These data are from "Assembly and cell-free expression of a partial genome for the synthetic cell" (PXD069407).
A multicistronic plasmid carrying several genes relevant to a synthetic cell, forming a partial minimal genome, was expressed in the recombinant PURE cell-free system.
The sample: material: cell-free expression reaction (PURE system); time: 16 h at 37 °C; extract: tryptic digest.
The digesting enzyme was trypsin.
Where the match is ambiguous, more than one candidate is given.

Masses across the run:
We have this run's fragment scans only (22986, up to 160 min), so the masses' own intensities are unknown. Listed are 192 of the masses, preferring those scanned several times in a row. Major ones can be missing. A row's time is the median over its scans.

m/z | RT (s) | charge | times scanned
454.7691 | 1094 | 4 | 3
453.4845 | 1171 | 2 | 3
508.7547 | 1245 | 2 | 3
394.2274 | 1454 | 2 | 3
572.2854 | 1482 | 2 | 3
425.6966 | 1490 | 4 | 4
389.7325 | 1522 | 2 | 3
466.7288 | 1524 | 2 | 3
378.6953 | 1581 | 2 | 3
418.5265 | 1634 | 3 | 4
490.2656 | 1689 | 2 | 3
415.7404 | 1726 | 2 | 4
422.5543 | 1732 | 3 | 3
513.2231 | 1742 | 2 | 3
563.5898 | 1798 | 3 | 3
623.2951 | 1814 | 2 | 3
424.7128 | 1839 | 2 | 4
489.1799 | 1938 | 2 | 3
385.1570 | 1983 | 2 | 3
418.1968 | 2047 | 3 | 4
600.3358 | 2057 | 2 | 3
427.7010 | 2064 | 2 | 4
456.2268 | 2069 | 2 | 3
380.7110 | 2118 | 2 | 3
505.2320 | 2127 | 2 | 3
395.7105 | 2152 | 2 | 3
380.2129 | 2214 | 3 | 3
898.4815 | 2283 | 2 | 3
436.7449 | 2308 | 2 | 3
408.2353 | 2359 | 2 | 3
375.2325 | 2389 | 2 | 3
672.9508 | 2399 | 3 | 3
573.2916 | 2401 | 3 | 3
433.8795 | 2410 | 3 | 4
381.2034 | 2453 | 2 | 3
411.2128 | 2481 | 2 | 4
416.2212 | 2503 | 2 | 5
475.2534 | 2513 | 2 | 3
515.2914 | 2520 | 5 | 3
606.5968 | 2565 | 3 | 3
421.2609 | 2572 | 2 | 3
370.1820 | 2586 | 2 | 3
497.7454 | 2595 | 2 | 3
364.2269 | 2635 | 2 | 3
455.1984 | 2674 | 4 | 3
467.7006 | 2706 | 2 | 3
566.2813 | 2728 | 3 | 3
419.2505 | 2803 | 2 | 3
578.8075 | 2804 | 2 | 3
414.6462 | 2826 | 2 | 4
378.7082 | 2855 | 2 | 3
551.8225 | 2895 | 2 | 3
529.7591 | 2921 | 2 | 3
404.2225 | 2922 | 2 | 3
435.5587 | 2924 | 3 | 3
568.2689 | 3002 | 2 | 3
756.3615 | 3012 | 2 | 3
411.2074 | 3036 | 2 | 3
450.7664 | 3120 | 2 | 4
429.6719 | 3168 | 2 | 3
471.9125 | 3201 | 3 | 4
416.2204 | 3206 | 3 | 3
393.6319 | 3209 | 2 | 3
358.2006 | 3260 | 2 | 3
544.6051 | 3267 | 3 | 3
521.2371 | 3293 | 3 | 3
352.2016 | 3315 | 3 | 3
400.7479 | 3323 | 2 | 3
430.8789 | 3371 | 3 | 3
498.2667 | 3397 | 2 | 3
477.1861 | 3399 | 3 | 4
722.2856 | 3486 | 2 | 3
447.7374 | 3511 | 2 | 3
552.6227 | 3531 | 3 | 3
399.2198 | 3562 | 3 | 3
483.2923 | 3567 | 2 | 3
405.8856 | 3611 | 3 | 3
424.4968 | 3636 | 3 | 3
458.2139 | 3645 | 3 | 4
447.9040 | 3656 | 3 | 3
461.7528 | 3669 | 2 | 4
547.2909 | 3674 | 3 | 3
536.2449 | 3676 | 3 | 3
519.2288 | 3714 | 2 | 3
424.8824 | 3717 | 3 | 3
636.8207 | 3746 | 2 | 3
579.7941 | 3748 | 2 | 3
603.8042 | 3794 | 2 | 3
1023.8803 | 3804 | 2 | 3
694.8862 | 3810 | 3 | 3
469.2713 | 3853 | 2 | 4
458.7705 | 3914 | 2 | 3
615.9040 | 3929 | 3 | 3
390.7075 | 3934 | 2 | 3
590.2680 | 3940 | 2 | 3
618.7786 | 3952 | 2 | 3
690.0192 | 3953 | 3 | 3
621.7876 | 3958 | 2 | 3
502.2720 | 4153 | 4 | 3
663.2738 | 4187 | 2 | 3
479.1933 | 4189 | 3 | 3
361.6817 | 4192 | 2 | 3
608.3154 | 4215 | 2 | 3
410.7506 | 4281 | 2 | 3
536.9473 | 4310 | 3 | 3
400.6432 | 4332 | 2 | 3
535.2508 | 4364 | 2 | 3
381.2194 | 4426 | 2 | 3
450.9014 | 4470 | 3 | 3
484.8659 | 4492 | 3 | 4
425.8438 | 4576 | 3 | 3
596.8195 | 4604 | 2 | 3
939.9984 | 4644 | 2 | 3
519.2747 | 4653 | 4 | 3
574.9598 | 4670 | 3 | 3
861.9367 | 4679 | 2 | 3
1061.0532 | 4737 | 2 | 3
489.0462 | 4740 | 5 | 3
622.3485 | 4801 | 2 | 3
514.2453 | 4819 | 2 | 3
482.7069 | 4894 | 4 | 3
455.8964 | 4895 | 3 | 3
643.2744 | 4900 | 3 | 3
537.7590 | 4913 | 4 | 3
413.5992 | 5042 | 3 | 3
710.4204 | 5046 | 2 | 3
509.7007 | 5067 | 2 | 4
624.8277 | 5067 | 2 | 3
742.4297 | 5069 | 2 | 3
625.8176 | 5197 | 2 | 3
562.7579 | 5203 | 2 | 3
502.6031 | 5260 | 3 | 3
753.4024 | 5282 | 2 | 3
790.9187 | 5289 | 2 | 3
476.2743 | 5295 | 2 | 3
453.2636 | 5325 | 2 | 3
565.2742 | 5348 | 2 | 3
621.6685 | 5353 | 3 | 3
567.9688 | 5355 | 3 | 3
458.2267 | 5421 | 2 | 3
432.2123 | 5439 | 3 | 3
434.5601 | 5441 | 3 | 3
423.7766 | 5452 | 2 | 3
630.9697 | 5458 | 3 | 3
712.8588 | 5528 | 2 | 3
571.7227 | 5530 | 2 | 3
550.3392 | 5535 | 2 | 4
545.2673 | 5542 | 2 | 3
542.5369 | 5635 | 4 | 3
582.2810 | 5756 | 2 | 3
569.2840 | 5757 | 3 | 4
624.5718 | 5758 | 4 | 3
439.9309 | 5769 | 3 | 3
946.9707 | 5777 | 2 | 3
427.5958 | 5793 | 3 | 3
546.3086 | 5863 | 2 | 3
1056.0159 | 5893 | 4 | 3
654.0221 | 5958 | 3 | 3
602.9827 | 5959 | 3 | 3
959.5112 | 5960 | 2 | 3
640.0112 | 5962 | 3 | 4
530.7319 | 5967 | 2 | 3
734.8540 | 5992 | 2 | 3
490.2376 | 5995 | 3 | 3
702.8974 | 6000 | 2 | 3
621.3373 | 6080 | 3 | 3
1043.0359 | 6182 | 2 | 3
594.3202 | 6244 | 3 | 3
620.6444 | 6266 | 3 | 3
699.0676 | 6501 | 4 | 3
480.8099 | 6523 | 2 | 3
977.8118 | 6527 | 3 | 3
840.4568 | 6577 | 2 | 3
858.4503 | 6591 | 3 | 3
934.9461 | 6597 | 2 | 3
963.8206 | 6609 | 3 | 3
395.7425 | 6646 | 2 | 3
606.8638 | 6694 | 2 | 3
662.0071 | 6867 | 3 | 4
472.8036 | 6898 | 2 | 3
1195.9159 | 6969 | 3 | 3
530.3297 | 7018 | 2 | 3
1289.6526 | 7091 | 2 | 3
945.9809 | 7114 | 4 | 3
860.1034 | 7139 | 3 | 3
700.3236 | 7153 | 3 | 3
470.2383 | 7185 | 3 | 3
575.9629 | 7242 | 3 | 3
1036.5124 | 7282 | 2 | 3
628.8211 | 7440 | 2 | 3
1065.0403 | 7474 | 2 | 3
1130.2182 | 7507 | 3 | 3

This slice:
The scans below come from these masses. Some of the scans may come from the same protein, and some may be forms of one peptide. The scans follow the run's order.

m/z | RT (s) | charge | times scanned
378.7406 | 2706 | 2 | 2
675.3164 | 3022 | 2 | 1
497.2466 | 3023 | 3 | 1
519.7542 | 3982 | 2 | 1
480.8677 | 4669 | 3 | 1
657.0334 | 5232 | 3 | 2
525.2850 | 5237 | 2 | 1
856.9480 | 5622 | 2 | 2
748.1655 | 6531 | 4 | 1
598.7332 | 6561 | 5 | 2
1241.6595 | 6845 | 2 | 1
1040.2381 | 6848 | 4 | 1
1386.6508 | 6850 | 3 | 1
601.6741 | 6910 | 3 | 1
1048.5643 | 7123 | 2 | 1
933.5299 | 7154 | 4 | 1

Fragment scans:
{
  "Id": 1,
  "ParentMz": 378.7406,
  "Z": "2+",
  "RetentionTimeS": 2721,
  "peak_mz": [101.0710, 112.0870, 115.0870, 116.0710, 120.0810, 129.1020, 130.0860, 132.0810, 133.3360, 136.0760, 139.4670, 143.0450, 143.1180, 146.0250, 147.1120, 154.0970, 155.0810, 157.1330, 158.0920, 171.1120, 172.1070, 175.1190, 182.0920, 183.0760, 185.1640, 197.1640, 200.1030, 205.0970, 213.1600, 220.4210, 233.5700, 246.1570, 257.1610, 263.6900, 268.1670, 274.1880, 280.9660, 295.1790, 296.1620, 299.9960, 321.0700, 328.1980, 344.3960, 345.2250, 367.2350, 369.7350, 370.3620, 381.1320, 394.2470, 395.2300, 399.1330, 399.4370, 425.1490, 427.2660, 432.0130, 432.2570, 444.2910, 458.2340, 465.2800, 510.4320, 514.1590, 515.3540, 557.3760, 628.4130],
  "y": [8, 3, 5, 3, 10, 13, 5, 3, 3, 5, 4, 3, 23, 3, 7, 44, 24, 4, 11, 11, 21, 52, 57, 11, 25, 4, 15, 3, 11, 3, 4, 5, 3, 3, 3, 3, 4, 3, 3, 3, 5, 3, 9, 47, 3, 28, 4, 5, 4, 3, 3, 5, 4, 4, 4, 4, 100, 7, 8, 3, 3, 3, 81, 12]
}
Ranked matches: {"QAIVAVR": 0.99}
From: Valine--tRNA ligase (valS, P07118, Escherichia coli)
Explained peaks:
- 101.07: a1
- 112.09: Imm-R-NH3
- 143.12: internal VA-CO
- 158.09: y1-NH3
- 171.11: internal VA
- 172.11: a2
- 175.12: y1
- 182.09: b2-H2O
- 183.08: b2-NH3
- 185.16: internal IV-CO
- 200.10: b2
- 213.16: internal IV
- 257.16: y2-NH3
- 274.19: y2
- 295.18: b3-H2O
- 296.16: b3-NH3
- 328.20: y3-NH3
- 345.23: y3
- 369.74: precursor-H2O^2
- 394.25: b4-H2O
- 395.23: b4-NH3
- 427.27: y4-NH3
- 444.29: y4
- 465.28: b5-H2O
- 557.38: y5
- 628.41: y6

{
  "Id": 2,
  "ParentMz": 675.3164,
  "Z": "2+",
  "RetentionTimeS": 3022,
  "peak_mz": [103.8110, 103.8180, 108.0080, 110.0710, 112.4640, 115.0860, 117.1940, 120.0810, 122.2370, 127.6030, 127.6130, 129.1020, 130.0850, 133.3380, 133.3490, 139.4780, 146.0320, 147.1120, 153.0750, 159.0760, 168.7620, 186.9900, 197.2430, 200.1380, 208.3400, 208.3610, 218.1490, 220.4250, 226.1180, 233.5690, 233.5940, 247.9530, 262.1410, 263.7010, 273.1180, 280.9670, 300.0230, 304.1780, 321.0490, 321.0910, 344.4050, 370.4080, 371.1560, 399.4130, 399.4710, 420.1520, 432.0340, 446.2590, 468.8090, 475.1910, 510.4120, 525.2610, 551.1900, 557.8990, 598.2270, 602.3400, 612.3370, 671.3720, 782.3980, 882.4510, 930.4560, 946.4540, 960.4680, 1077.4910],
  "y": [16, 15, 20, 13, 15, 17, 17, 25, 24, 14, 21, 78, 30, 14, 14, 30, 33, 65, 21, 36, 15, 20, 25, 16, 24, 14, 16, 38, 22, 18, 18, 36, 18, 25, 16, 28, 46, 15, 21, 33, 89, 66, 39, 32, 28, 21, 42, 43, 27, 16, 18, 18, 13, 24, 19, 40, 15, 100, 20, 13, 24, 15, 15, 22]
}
Ranked matches: {"TGNM(ox)MQPQLADK": 0.80, "TGNMM(ox)QPQLADK": 0.15}
Same sequence; the site is what is uncertain.
From: Valine--tRNA ligase (valS, P07118, Escherichia coli)
Explained peaks for the leading candidate:
- 129.10: y1-H2O
- 130.09: y1-NH3
- 147.11: y1
- 159.08: b2
- 262.14: y2
- 273.12: b3
- 420.15: b4
- 446.26: y4
- 525.26: internal PQLAD
- 551.19: b5
- 671.37: y6
- 782.40: y7-NH3
- 930.46: y8
- 1077.49: y9

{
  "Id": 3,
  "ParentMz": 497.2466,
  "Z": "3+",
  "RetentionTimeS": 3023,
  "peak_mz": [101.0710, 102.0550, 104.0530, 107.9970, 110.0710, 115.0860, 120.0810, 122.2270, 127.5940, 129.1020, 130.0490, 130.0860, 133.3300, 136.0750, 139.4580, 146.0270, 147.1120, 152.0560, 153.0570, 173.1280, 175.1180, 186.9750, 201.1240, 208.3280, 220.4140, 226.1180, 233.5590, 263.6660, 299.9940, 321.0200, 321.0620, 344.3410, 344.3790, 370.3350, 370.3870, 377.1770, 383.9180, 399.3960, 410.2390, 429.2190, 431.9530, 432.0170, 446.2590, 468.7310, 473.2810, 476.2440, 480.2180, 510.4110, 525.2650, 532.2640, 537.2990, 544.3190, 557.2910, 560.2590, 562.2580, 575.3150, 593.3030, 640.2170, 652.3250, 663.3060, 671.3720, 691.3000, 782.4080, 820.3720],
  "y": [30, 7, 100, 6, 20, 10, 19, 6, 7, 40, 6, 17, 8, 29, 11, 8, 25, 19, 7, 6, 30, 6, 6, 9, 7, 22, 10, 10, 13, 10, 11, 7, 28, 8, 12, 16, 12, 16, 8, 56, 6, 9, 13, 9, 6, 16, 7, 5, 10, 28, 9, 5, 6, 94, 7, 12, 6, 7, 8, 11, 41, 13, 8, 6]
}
Ranked matches: {"RTGNMMQPQLADK": 0.99}
From: Valine--tRNA ligase (valS, P07118, Escherichia coli)
Explained peaks:
- 101.07: Imm-Q
- 104.05: Imm-M
- 129.10: y1-H2O
- 130.09: y1-NH3
- 147.11: y1
- 410.24: internal PQLA
- 429.22: b4
- 446.26: y4
- 525.27: internal PQLAD
- 532.26: a5
- 557.29: y5-NH3
- 560.26: b5
- 663.31: b12-H2O^2
- 671.37: y6
- 691.30: b6
- 782.41: y7-NH3

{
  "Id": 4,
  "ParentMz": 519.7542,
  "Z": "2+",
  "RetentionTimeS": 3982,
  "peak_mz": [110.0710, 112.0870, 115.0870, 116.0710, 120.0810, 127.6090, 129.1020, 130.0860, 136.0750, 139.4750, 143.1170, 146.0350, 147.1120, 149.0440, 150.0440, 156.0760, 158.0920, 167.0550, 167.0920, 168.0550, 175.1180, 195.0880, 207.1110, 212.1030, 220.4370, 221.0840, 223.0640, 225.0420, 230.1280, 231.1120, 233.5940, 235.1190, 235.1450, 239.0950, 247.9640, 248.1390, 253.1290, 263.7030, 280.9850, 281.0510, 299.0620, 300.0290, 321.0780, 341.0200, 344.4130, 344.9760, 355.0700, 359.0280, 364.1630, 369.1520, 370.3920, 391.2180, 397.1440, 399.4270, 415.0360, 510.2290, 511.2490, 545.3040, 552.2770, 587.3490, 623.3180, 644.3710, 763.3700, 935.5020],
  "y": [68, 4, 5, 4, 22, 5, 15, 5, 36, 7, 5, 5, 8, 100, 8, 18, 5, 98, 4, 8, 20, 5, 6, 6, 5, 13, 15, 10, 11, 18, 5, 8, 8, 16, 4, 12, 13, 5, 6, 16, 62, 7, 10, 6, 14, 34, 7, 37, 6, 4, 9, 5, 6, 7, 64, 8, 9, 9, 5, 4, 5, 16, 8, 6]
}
Ranked matches: {"QFPNGIEPH": 0.65}
From: Valine--tRNA ligase (valS, P07118, Escherichia coli), if the peptide is right
Explained peaks:
- 110.07: Imm-H
- 120.08: Imm-F
- 156.08: y1
- 235.12: y2-H2O
- 248.14: a2
- 253.13: y2
- 364.16: y3-H2O
- 511.25: precursor-NH3^2
- 552.28: y5
- 763.37: y7

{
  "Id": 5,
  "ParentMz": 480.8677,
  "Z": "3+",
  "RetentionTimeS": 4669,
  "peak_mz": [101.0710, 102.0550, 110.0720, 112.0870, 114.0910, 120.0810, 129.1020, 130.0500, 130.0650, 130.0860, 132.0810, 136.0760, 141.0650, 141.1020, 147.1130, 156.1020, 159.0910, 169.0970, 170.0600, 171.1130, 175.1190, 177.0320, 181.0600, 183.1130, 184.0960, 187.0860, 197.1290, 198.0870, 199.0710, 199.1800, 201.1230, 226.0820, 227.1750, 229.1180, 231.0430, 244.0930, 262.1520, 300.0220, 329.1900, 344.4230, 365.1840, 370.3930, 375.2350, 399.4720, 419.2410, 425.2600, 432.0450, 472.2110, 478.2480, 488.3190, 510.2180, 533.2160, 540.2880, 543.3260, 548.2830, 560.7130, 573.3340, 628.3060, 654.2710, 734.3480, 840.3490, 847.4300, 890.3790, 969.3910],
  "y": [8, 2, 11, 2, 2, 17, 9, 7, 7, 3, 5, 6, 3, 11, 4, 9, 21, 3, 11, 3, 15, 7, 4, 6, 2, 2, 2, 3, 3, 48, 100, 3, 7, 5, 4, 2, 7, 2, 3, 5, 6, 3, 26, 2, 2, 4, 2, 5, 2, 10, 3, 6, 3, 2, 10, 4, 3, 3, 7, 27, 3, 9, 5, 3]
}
Ranked matches: {"DIQDWC(gsh)ISR": 0.65}
From: Valine--tRNA ligase (valS, P07118, Escherichia coli), if the peptide is right
Explained peaks:
- 101.07: Imm-Q
- 112.09: Imm-R-NH3
- 159.09: Imm-W
- 175.12: y1
- 201.12: a2
- 229.12: b2
- 262.15: y2
- 375.24: y3
- 969.39: y5

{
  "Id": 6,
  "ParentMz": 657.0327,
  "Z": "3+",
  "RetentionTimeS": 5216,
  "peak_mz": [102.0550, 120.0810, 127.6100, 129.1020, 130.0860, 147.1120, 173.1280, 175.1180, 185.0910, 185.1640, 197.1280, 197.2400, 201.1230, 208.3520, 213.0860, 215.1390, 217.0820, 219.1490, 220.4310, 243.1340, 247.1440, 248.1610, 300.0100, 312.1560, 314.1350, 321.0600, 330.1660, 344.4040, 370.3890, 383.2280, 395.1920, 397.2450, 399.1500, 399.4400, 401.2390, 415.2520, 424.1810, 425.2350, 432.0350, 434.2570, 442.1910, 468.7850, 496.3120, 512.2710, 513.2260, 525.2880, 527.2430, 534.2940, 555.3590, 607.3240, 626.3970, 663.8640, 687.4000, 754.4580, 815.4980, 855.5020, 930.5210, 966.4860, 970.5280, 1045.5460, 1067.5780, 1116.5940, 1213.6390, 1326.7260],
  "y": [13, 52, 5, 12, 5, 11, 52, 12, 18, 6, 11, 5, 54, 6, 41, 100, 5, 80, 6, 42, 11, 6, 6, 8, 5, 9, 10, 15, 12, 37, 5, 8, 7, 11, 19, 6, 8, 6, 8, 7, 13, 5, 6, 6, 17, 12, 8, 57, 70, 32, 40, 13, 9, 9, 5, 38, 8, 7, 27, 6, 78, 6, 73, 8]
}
Ranked matches: {"LESITVLPADDKGPVSVTK": 0.99}
From: Valine--tRNA ligase (valS, P07118, Escherichia coli)
Explained peaks:
- 102.06: Imm-E
- 129.10: y1-H2O
- 130.09: y1-NH3
- 147.11: y1
- 215.14: a2
- 243.13: b2
- 248.16: y2
- 312.16: b3-H2O
- 330.17: b3
- 383.23: internal PVSV
- 399.15: internal PADD
- 401.24: internal SITV
- 425.24: b4-H2O
- 434.26: y4
- 527.24: internal PADDK
- 607.32: y12^2
- 663.86: y13^2
- 687.40: y7
- 815.50: y8
- 930.52: y9
- 1045.55: y10
- 1116.59: y11
- 1213.64: y12
- 1326.73: y13
Further peaks fit a co-eluting peptide: FVPDTQAPLGIR [z=2] - y1 175.12, b2 247.14, y5 555.36, y6 626.40, y7 754.46, y8 855.50, y9 970.53, y10 1067.58

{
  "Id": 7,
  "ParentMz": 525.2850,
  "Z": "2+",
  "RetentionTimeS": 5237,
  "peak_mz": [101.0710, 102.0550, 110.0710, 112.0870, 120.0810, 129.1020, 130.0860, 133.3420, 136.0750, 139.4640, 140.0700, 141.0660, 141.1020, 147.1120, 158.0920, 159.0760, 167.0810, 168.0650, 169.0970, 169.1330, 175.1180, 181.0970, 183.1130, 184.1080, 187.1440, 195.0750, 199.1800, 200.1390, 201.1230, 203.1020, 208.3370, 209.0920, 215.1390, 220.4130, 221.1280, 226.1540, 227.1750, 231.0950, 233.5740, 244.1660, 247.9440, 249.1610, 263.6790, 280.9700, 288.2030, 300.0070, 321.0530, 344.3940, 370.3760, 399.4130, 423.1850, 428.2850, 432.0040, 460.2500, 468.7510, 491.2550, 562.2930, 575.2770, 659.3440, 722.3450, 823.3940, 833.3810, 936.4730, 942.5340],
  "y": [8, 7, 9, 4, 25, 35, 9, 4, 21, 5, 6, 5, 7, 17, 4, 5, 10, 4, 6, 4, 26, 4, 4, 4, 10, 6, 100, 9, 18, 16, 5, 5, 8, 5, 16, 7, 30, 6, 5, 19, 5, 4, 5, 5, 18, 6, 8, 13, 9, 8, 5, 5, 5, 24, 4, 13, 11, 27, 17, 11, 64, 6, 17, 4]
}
Ranked matches: {"ILTFDGDIR": 0.99}
From: Valine--tRNA ligase (valS, P07118, Escherichia coli)
Explained peaks:
- 112.09: Imm-R-NH3
- 120.08: Imm-F
- 158.09: y1-NH3
- 175.12: y1
- 187.14: internal LT-CO
- 199.18: a2
- 215.14: internal LT
- 227.18: b2
- 288.20: y2
- 460.25: y4
- 575.28: y5
- 722.35: y6
- 823.39: y7
- 936.47: y8

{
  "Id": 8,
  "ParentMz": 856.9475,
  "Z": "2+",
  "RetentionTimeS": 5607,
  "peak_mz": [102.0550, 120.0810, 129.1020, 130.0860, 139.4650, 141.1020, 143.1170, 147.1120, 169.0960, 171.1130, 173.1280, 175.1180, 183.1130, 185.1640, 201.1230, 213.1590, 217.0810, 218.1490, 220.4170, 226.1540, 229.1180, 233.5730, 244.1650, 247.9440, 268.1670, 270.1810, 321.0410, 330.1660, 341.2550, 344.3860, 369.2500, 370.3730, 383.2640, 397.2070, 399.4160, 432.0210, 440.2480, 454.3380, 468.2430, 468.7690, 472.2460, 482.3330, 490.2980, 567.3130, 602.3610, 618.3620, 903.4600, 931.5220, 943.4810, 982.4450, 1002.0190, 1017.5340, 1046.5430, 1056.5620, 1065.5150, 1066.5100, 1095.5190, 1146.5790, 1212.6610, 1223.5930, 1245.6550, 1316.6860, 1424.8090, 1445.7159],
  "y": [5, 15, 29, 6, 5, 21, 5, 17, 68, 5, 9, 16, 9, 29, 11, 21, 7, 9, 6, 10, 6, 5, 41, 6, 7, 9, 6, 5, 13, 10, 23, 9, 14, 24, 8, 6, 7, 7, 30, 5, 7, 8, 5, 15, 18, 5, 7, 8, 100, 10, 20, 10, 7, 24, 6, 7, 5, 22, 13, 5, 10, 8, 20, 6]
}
Ranked matches: {"PAVEAVENGDIQFVPK": 0.99}
From: Valine--tRNA ligase (valS, P07118, Escherichia coli)
Explained peaks:
- 102.06: Imm-E
- 120.08: Imm-F
- 129.10: y1-H2O
- 130.09: y1-NH3
- 141.10: a2
- 147.11: y1
- 169.10: b2
- 226.15: y2-H2O
- 244.17: y2
- 268.17: b3
- 397.21: b4
- 440.25: a5
- 468.24: b5
- 490.30: y4
- 567.31: b6
- 618.36: y5
- 982.45: b10
- 1017.53: y9
- 1095.52: b11
- 1146.58: y10
- 1223.59: b12
- 1245.66: y11
- 1316.69: y12
- 1445.72: y13

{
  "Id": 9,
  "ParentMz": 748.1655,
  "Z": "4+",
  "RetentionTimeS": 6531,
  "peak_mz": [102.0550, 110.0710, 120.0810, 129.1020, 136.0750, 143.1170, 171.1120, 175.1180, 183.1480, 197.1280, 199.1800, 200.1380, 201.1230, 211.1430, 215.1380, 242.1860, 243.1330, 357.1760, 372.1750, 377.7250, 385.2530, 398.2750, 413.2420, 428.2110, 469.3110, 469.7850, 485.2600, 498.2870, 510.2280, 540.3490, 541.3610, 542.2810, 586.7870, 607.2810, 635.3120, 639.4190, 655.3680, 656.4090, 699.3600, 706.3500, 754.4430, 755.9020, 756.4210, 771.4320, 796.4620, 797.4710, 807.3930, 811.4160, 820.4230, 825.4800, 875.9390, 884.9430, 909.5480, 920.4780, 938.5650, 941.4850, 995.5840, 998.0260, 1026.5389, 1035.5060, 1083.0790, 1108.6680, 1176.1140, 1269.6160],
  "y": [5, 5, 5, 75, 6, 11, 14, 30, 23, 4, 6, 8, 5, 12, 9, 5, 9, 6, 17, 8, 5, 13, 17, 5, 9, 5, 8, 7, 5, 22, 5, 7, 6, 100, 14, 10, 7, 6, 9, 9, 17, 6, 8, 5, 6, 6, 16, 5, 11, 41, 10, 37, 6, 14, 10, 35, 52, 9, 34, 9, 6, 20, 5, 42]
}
Ranked matches: {"KAVVAAVDALGLLEEIKPHDLTVPYGDR": 0.99}
From: Valine--tRNA ligase (valS, P07118, Escherichia coli)
Explained peaks:
- 102.06: Imm-E
- 110.07: Imm-H
- 136.08: Imm-Y
- 143.12: internal AV-CO
- 171.11: internal AV
- 175.12: y1
- 197.13: internal VP
- 200.14: b2
- 201.12: internal TV
- 215.14: internal LT
- 242.19: internal IK
- 243.13: internal LE
- 357.18: internal AAVD
- 372.18: internal LEE
- 377.73: b8^2
- 398.28: b4
- 413.24: b9^2
- 469.31: b5
- 469.79: b10^2
- 485.26: internal LLEE
- 510.23: y4
- 540.35: b6
- 586.79: y10^2
- 607.28: y5
- 635.31: y11^2
- 639.42: b7
- 699.36: y12^2
- 706.35: y6
- 754.44: b8
- 755.90: y13^2
- 807.39: y7
- 811.42: y14-H2O^2
- 820.42: y14^2
- 825.48: b9
- 875.94: y15-H2O^2
- 884.94: y15^2
- 920.48: y8
- 938.57: b10
- 941.49: y16^2
- 995.58: b11
- 998.03: y17^2
- 1026.54: y18^2
- 1035.51: y9
- 1083.08: y19^2
- 1108.67: b12
- 1176.11: y21^2
- 1269.62: y11

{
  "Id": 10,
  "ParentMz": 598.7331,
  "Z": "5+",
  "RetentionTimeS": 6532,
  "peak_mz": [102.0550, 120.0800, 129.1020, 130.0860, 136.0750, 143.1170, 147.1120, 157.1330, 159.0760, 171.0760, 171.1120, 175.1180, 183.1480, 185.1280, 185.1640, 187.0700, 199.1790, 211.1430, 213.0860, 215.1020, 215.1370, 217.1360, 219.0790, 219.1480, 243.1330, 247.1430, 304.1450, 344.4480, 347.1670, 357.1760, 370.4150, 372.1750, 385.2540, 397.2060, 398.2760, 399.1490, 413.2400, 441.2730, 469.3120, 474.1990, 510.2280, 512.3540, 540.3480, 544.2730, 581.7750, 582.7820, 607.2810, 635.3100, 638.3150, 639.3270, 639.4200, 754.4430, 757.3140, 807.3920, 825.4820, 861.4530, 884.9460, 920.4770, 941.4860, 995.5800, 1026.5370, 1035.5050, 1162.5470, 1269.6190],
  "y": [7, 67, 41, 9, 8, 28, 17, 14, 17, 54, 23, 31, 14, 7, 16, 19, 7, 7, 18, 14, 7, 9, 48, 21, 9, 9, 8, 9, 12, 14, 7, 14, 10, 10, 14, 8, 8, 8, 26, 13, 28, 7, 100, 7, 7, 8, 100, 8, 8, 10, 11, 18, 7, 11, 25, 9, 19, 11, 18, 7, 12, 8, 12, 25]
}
Same neutral mass as scan 9, in a different charge state and at about the same time. The peaks in common include scan 9's y7, y8, y9, y11, y11^2, y15^2, y16^2 and y18^2.
Ranked matches: {"KAVVAAVDALGLLEEIKPHDLTVPYGDR": 0.99}
From: Valine--tRNA ligase (valS, P07118, Escherichia coli)
Explained peaks:
- 102.06: Imm-E
- 136.08: Imm-Y
- 143.12: internal AV-CO
- 157.13: internal AL-CO
- 159.08: internal DA-CO
- 171.11: internal AV
- 175.12: y1
- 185.13: internal AL
- 187.07: internal DA
- 215.10: internal VD
- 215.14: internal LT
- 243.13: internal LE
- 304.15: y5^2
- 347.17: y3
- 357.18: internal AAVD
- 372.18: internal LEE
- 398.28: b4
- 413.24: b9^2
- 469.31: b5
- 510.23: y4
- 512.35: a6
- 540.35: b6
- 607.28: y5
- 635.31: y11^2
- 639.42: b7
- 754.44: b8
- 807.39: y7
- 825.48: b9
- 884.95: y15^2
- 920.48: y8
- 941.49: y16^2
- 995.58: b11
- 1026.54: y18^2
- 1035.51: y9
- 1269.62: y11

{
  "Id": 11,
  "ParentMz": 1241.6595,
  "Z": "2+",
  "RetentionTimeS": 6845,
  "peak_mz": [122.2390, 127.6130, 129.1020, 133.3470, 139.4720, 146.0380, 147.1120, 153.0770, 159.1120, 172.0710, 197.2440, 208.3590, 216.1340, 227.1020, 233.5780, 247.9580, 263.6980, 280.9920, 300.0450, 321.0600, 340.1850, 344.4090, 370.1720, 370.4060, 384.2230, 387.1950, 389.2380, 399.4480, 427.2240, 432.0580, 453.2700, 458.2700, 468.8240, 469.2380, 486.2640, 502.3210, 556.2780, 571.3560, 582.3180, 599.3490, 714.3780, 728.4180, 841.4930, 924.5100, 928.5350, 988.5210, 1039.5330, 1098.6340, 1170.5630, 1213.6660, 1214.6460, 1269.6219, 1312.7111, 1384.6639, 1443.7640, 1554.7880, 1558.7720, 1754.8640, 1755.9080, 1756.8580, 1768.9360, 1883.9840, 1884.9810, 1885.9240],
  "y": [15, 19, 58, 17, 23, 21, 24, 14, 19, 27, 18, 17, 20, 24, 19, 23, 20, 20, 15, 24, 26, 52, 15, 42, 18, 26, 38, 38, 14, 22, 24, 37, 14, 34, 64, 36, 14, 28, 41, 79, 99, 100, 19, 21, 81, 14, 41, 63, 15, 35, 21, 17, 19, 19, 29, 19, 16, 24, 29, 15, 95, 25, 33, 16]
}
Ranked matches: {"SKGNVIDPLDMVDGISLPELLEK": 0.99}
From: Valine--tRNA ligase (valS, P07118, Escherichia coli)
Explained peaks:
- 129.10: y1-H2O
- 147.11: y1
- 172.07: internal GN
- 216.13: b2
- 227.10: internal PE
- 340.19: internal LPE
- 370.17: b4-NH3
- 384.22: internal GNVI
- 387.20: b4
- 389.24: y3
- 453.27: internal LPEL
- 458.27: a5
- 469.24: b5-NH3
- 486.26: b5
- 502.32: y4
- 556.28: internal PLDMV
- 571.36: a6
- 582.32: b6-NH3
- 599.35: b6
- 714.38: b7
- 728.42: y6
- 841.49: y7
- 924.51: b9
- 928.54: y8
- 1039.53: b10
- 1098.63: y10
- 1170.56: b11
- 1213.67: y11
- 1269.62: b12
- 1312.71: y12
- 1384.66: b13
- 1443.76: y13
- 1554.79: b15
- 1558.77: y14
- 1754.86: b17
- 1768.94: y16
- 1883.98: y17
- 1884.98: y17 M+1

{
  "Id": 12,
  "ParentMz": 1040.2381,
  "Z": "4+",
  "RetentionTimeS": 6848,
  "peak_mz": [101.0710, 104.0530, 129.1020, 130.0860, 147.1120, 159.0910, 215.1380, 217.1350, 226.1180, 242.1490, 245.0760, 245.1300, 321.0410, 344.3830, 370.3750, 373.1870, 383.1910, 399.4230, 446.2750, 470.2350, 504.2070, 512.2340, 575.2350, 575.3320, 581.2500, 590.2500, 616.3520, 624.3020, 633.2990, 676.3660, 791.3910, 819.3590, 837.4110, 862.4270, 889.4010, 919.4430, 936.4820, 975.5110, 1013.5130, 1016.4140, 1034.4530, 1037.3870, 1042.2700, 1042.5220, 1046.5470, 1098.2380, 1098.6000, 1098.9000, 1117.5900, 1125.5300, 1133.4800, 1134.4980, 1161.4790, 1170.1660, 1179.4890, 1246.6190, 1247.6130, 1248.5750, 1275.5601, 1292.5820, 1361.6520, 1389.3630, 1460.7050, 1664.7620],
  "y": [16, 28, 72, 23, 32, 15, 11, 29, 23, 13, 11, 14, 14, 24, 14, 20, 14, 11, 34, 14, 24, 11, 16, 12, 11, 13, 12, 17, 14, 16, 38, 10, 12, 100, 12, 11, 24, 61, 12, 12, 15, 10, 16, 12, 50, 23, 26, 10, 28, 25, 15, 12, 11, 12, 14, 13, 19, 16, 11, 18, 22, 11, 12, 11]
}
Ranked matches: not identified

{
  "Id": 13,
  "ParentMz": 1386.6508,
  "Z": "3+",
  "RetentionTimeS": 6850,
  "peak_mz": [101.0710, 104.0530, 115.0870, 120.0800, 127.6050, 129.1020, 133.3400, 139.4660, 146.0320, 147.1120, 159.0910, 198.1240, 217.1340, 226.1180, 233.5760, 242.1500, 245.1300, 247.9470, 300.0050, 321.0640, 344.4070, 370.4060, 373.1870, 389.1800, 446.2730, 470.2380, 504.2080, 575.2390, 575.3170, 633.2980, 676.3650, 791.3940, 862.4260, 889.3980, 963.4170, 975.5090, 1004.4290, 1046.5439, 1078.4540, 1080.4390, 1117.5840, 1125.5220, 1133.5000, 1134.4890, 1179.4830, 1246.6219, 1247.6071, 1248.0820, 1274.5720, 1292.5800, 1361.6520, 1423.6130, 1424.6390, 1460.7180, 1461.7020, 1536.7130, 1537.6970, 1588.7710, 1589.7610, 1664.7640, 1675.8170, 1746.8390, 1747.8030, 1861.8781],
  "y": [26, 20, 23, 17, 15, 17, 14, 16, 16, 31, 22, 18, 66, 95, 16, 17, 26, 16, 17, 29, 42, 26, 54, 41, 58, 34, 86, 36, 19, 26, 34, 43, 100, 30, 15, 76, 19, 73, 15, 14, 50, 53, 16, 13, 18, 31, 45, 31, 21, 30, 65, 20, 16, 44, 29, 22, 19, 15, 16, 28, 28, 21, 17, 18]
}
Ranked matches: {"VLC(gsh)GITADTIMLQPFPQYDASQVDEAALADTEWLK": 0.60}
From: Valine--tRNA ligase (valS, P07118, Escherichia coli), if the peptide is right
Explained peaks:
- 101.07: Imm-Q
- 104.05: Imm-M
- 120.08: Imm-F
- 129.10: y1-H2O
- 147.11: y1
- 159.09: Imm-W
- 198.12: internal QP-CO
- 217.13: internal IM-CO
- 226.12: internal QP
- 242.15: internal LQ
- 245.13: internal IM
- 373.19: internal MLQ
- 389.18: internal PQY
- 446.27: y3
- 470.24: internal MLQP
- 504.21: internal PQYD
- 575.24: internal PQYDA
- 575.32: y4
- 633.30: internal PFPQY
- 676.37: y5
- 791.39: y6
- 862.43: y7
- 963.42: b7
- 975.51: y8
- 1046.54: y9
- 1078.45: b8
- 1117.58: y10
- 1125.52: y20^2
- 1179.48: b9
- 1246.62: y11
- 1247.61: y22^2
- 1274.57: b10-H2O
- 1292.58: b10
- 1361.65: y12
- 1423.61: b11
- 1460.72: y13
- 1536.71: b12
- 1588.77: y14
- 1589.76: y28-NH3^2
- 1664.76: b13
- 1675.82: y15
- 1746.84: y16
- 1861.88: y17

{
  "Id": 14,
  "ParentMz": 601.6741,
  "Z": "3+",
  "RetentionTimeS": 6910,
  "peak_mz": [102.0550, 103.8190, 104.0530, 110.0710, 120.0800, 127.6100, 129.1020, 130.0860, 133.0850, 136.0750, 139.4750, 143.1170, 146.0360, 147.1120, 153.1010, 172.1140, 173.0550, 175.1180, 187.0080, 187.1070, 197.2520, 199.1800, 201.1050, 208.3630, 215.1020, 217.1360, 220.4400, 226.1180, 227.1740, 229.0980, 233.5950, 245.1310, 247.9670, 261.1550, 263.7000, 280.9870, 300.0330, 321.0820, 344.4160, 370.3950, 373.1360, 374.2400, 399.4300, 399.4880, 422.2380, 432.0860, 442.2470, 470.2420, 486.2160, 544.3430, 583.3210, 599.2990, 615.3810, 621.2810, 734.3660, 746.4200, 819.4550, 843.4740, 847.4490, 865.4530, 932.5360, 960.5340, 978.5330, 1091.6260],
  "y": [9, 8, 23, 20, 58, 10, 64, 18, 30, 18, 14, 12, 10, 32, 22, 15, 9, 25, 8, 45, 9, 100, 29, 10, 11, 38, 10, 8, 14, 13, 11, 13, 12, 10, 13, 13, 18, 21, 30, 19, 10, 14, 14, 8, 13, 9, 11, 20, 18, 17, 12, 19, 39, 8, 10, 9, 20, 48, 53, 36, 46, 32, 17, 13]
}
Ranked matches: {"IIDGAELLIPMAGLINK plus a sodium ion in place of a proton (+21.982 Da), site not determined": 0.90}
From: Valine--tRNA ligase (valS, P07118, Escherichia coli)
Explained peaks:
- 102.06: Imm-E
- 104.05: Imm-M
- 129.10: y1-H2O
- 130.09: y1-NH3
- 147.11: y1
- 199.18: a2
- 227.17: b2
- 261.16: y2
- 374.24: y3
- 422.24: y8^2
- 470.24: internal PMAGL
- 544.34: y5
- 583.32: internal PMAGLI
- 615.38: y6
- 621.28: b6
- 734.37: b7
- 746.42: y7
- 819.46: a8
- 843.47: y8
- 847.45: b8
- 932.54: a9
- 960.53: b9

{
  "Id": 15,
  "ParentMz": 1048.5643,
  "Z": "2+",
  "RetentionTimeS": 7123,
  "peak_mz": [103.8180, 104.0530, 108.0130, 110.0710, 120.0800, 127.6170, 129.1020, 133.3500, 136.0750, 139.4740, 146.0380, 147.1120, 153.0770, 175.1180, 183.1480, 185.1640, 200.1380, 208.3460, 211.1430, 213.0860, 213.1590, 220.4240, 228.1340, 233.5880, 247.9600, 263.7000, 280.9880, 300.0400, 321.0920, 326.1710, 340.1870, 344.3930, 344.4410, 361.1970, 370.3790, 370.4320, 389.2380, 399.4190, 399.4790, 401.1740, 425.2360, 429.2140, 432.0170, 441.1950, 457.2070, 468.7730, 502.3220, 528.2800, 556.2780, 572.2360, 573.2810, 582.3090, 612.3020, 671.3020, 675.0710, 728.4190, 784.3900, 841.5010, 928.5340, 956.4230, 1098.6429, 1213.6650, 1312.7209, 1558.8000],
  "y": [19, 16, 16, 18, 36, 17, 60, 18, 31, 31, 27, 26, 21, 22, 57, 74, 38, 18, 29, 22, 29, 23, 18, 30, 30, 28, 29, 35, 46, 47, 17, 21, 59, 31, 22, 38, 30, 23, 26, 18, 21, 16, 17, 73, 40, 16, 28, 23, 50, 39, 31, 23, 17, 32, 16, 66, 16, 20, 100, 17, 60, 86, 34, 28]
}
Relative to scan 11, the neutral mass is about 386.19 Da lighter. The peaks in common include that scan's y4, y6, y7, y8, y10, y11, y12 and y14. Moved by the same mass: scan 11's b6 to 213.16 (b2 here), b11 to 784.39 (b7 here).
Ranked matches: {"VIDPLDMVDGISLPELLEK": 0.99}
From: Valine--tRNA ligase (valS, P07118, Escherichia coli)
Explained peaks:
- 104.05: Imm-M
- 129.10: y1-H2O
- 147.11: y1
- 185.16: a2
- 213.16: b2
- 326.17: internal IDP
- 340.19: internal LPE
- 389.24: y3
- 425.24: b4
- 441.20: internal DPLD
- 457.21: internal PLDM
- 502.32: y4
- 556.28: internal PLDMV
- 582.31: internal PELLE
- 671.30: internal PLDMVD
- 728.42: y6
- 784.39: b7
- 841.50: y7
- 928.53: y8
- 1098.64: y10
- 1213.67: y11
- 1312.72: y12
- 1558.80: y14

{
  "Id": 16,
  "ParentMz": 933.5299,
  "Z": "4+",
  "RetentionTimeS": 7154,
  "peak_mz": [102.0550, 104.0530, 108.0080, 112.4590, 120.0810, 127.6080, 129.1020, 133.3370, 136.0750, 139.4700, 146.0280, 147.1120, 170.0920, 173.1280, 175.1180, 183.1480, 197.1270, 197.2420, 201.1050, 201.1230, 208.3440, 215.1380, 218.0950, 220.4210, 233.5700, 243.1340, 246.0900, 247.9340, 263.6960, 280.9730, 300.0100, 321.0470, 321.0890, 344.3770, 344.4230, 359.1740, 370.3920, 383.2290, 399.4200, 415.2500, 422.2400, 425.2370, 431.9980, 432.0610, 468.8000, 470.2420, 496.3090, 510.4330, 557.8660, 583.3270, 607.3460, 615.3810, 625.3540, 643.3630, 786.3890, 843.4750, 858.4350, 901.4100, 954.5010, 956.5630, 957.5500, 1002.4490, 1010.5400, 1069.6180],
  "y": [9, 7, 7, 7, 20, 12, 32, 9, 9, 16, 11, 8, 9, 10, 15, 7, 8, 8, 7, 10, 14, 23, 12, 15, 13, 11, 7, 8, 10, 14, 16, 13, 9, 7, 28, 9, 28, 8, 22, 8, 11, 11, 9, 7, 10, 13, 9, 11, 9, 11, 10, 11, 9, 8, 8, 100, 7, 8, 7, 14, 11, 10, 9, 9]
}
Compared with scan 14, the neutral mass is about 1928.09 Da heavier. Recurring here: scan 14's y1, y6, y8 and y8^2.
Ranked matches: {"LESITVLPADDKGPVSVTKIIDGAELLIPMAGLINK": 0.60}
From: Valine--tRNA ligase (valS, P07118, Escherichia coli), if the peptide is right
Explained peaks:
- 102.06: Imm-E
- 104.05: Imm-M
- 129.10: y1-H2O
- 147.11: y1
- 215.14: a2
- 243.13: b2
- 383.23: internal PVSV
- 422.24: y8^2
- 425.24: b4-H2O
- 470.24: internal PMAGL
- 583.33: internal PMAGLI
- 615.38: y6
- 625.35: b6-H2O
- 643.36: b6
- 843.48: y8
- 956.56: y9

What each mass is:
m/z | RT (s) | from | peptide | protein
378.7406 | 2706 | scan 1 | QAIVAVR | valS
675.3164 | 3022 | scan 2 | TGNM(ox)MQPQLADK (site uncertain) | valS
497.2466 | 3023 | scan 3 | RTGNMMQPQLADK | valS
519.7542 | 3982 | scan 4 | QFPNGIEPH (uncertain) | valS, if the peptide is right
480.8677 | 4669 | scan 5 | DIQDWC(gsh)ISR (uncertain) | valS, if the peptide is right
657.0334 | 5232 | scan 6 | LESITVLPADDKGPVSVTK | valS
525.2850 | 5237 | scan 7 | ILTFDGDIR | valS
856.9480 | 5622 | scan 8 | PAVEAVENGDIQFVPK | valS
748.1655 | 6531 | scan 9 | KAVVAAVDALGLLEEIKPHDLTVPYGDR | valS
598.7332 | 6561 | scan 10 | KAVVAAVDALGLLEEIKPHDLTVPYGDR | valS
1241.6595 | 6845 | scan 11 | SKGNVIDPLDMVDGISLPELLEK | valS
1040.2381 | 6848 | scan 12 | unknown | -
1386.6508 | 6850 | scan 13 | VLC(gsh)GITADTIMLQPFPQYDASQVDEAALADTEWLK (uncertain) | valS, if the peptide is right
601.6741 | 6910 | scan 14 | IIDGAELLIPMAGLINK with a sodium ion in place of a proton (+21.982 Da) (unlocalised) | valS
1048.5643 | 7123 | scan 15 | VIDPLDMVDGISLPELLEK | valS
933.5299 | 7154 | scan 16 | LESITVLPADDKGPVSVTKIIDGAELLIPMAGLINK (uncertain) | valS, if the peptide is right

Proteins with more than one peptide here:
- Scans 1, 2, 3, 6, 7, 8, 9, 10, 11, 14 and 15: 10 peptides of Valine--tRNA ligase (valS, P07118, Escherichia coli). These scans cover residues 300-308, 342-369, 392-407, 558-593, 802-808 and 850-885 of its 951 residues. Scans 4, 5, 13 and 16 may belong here too.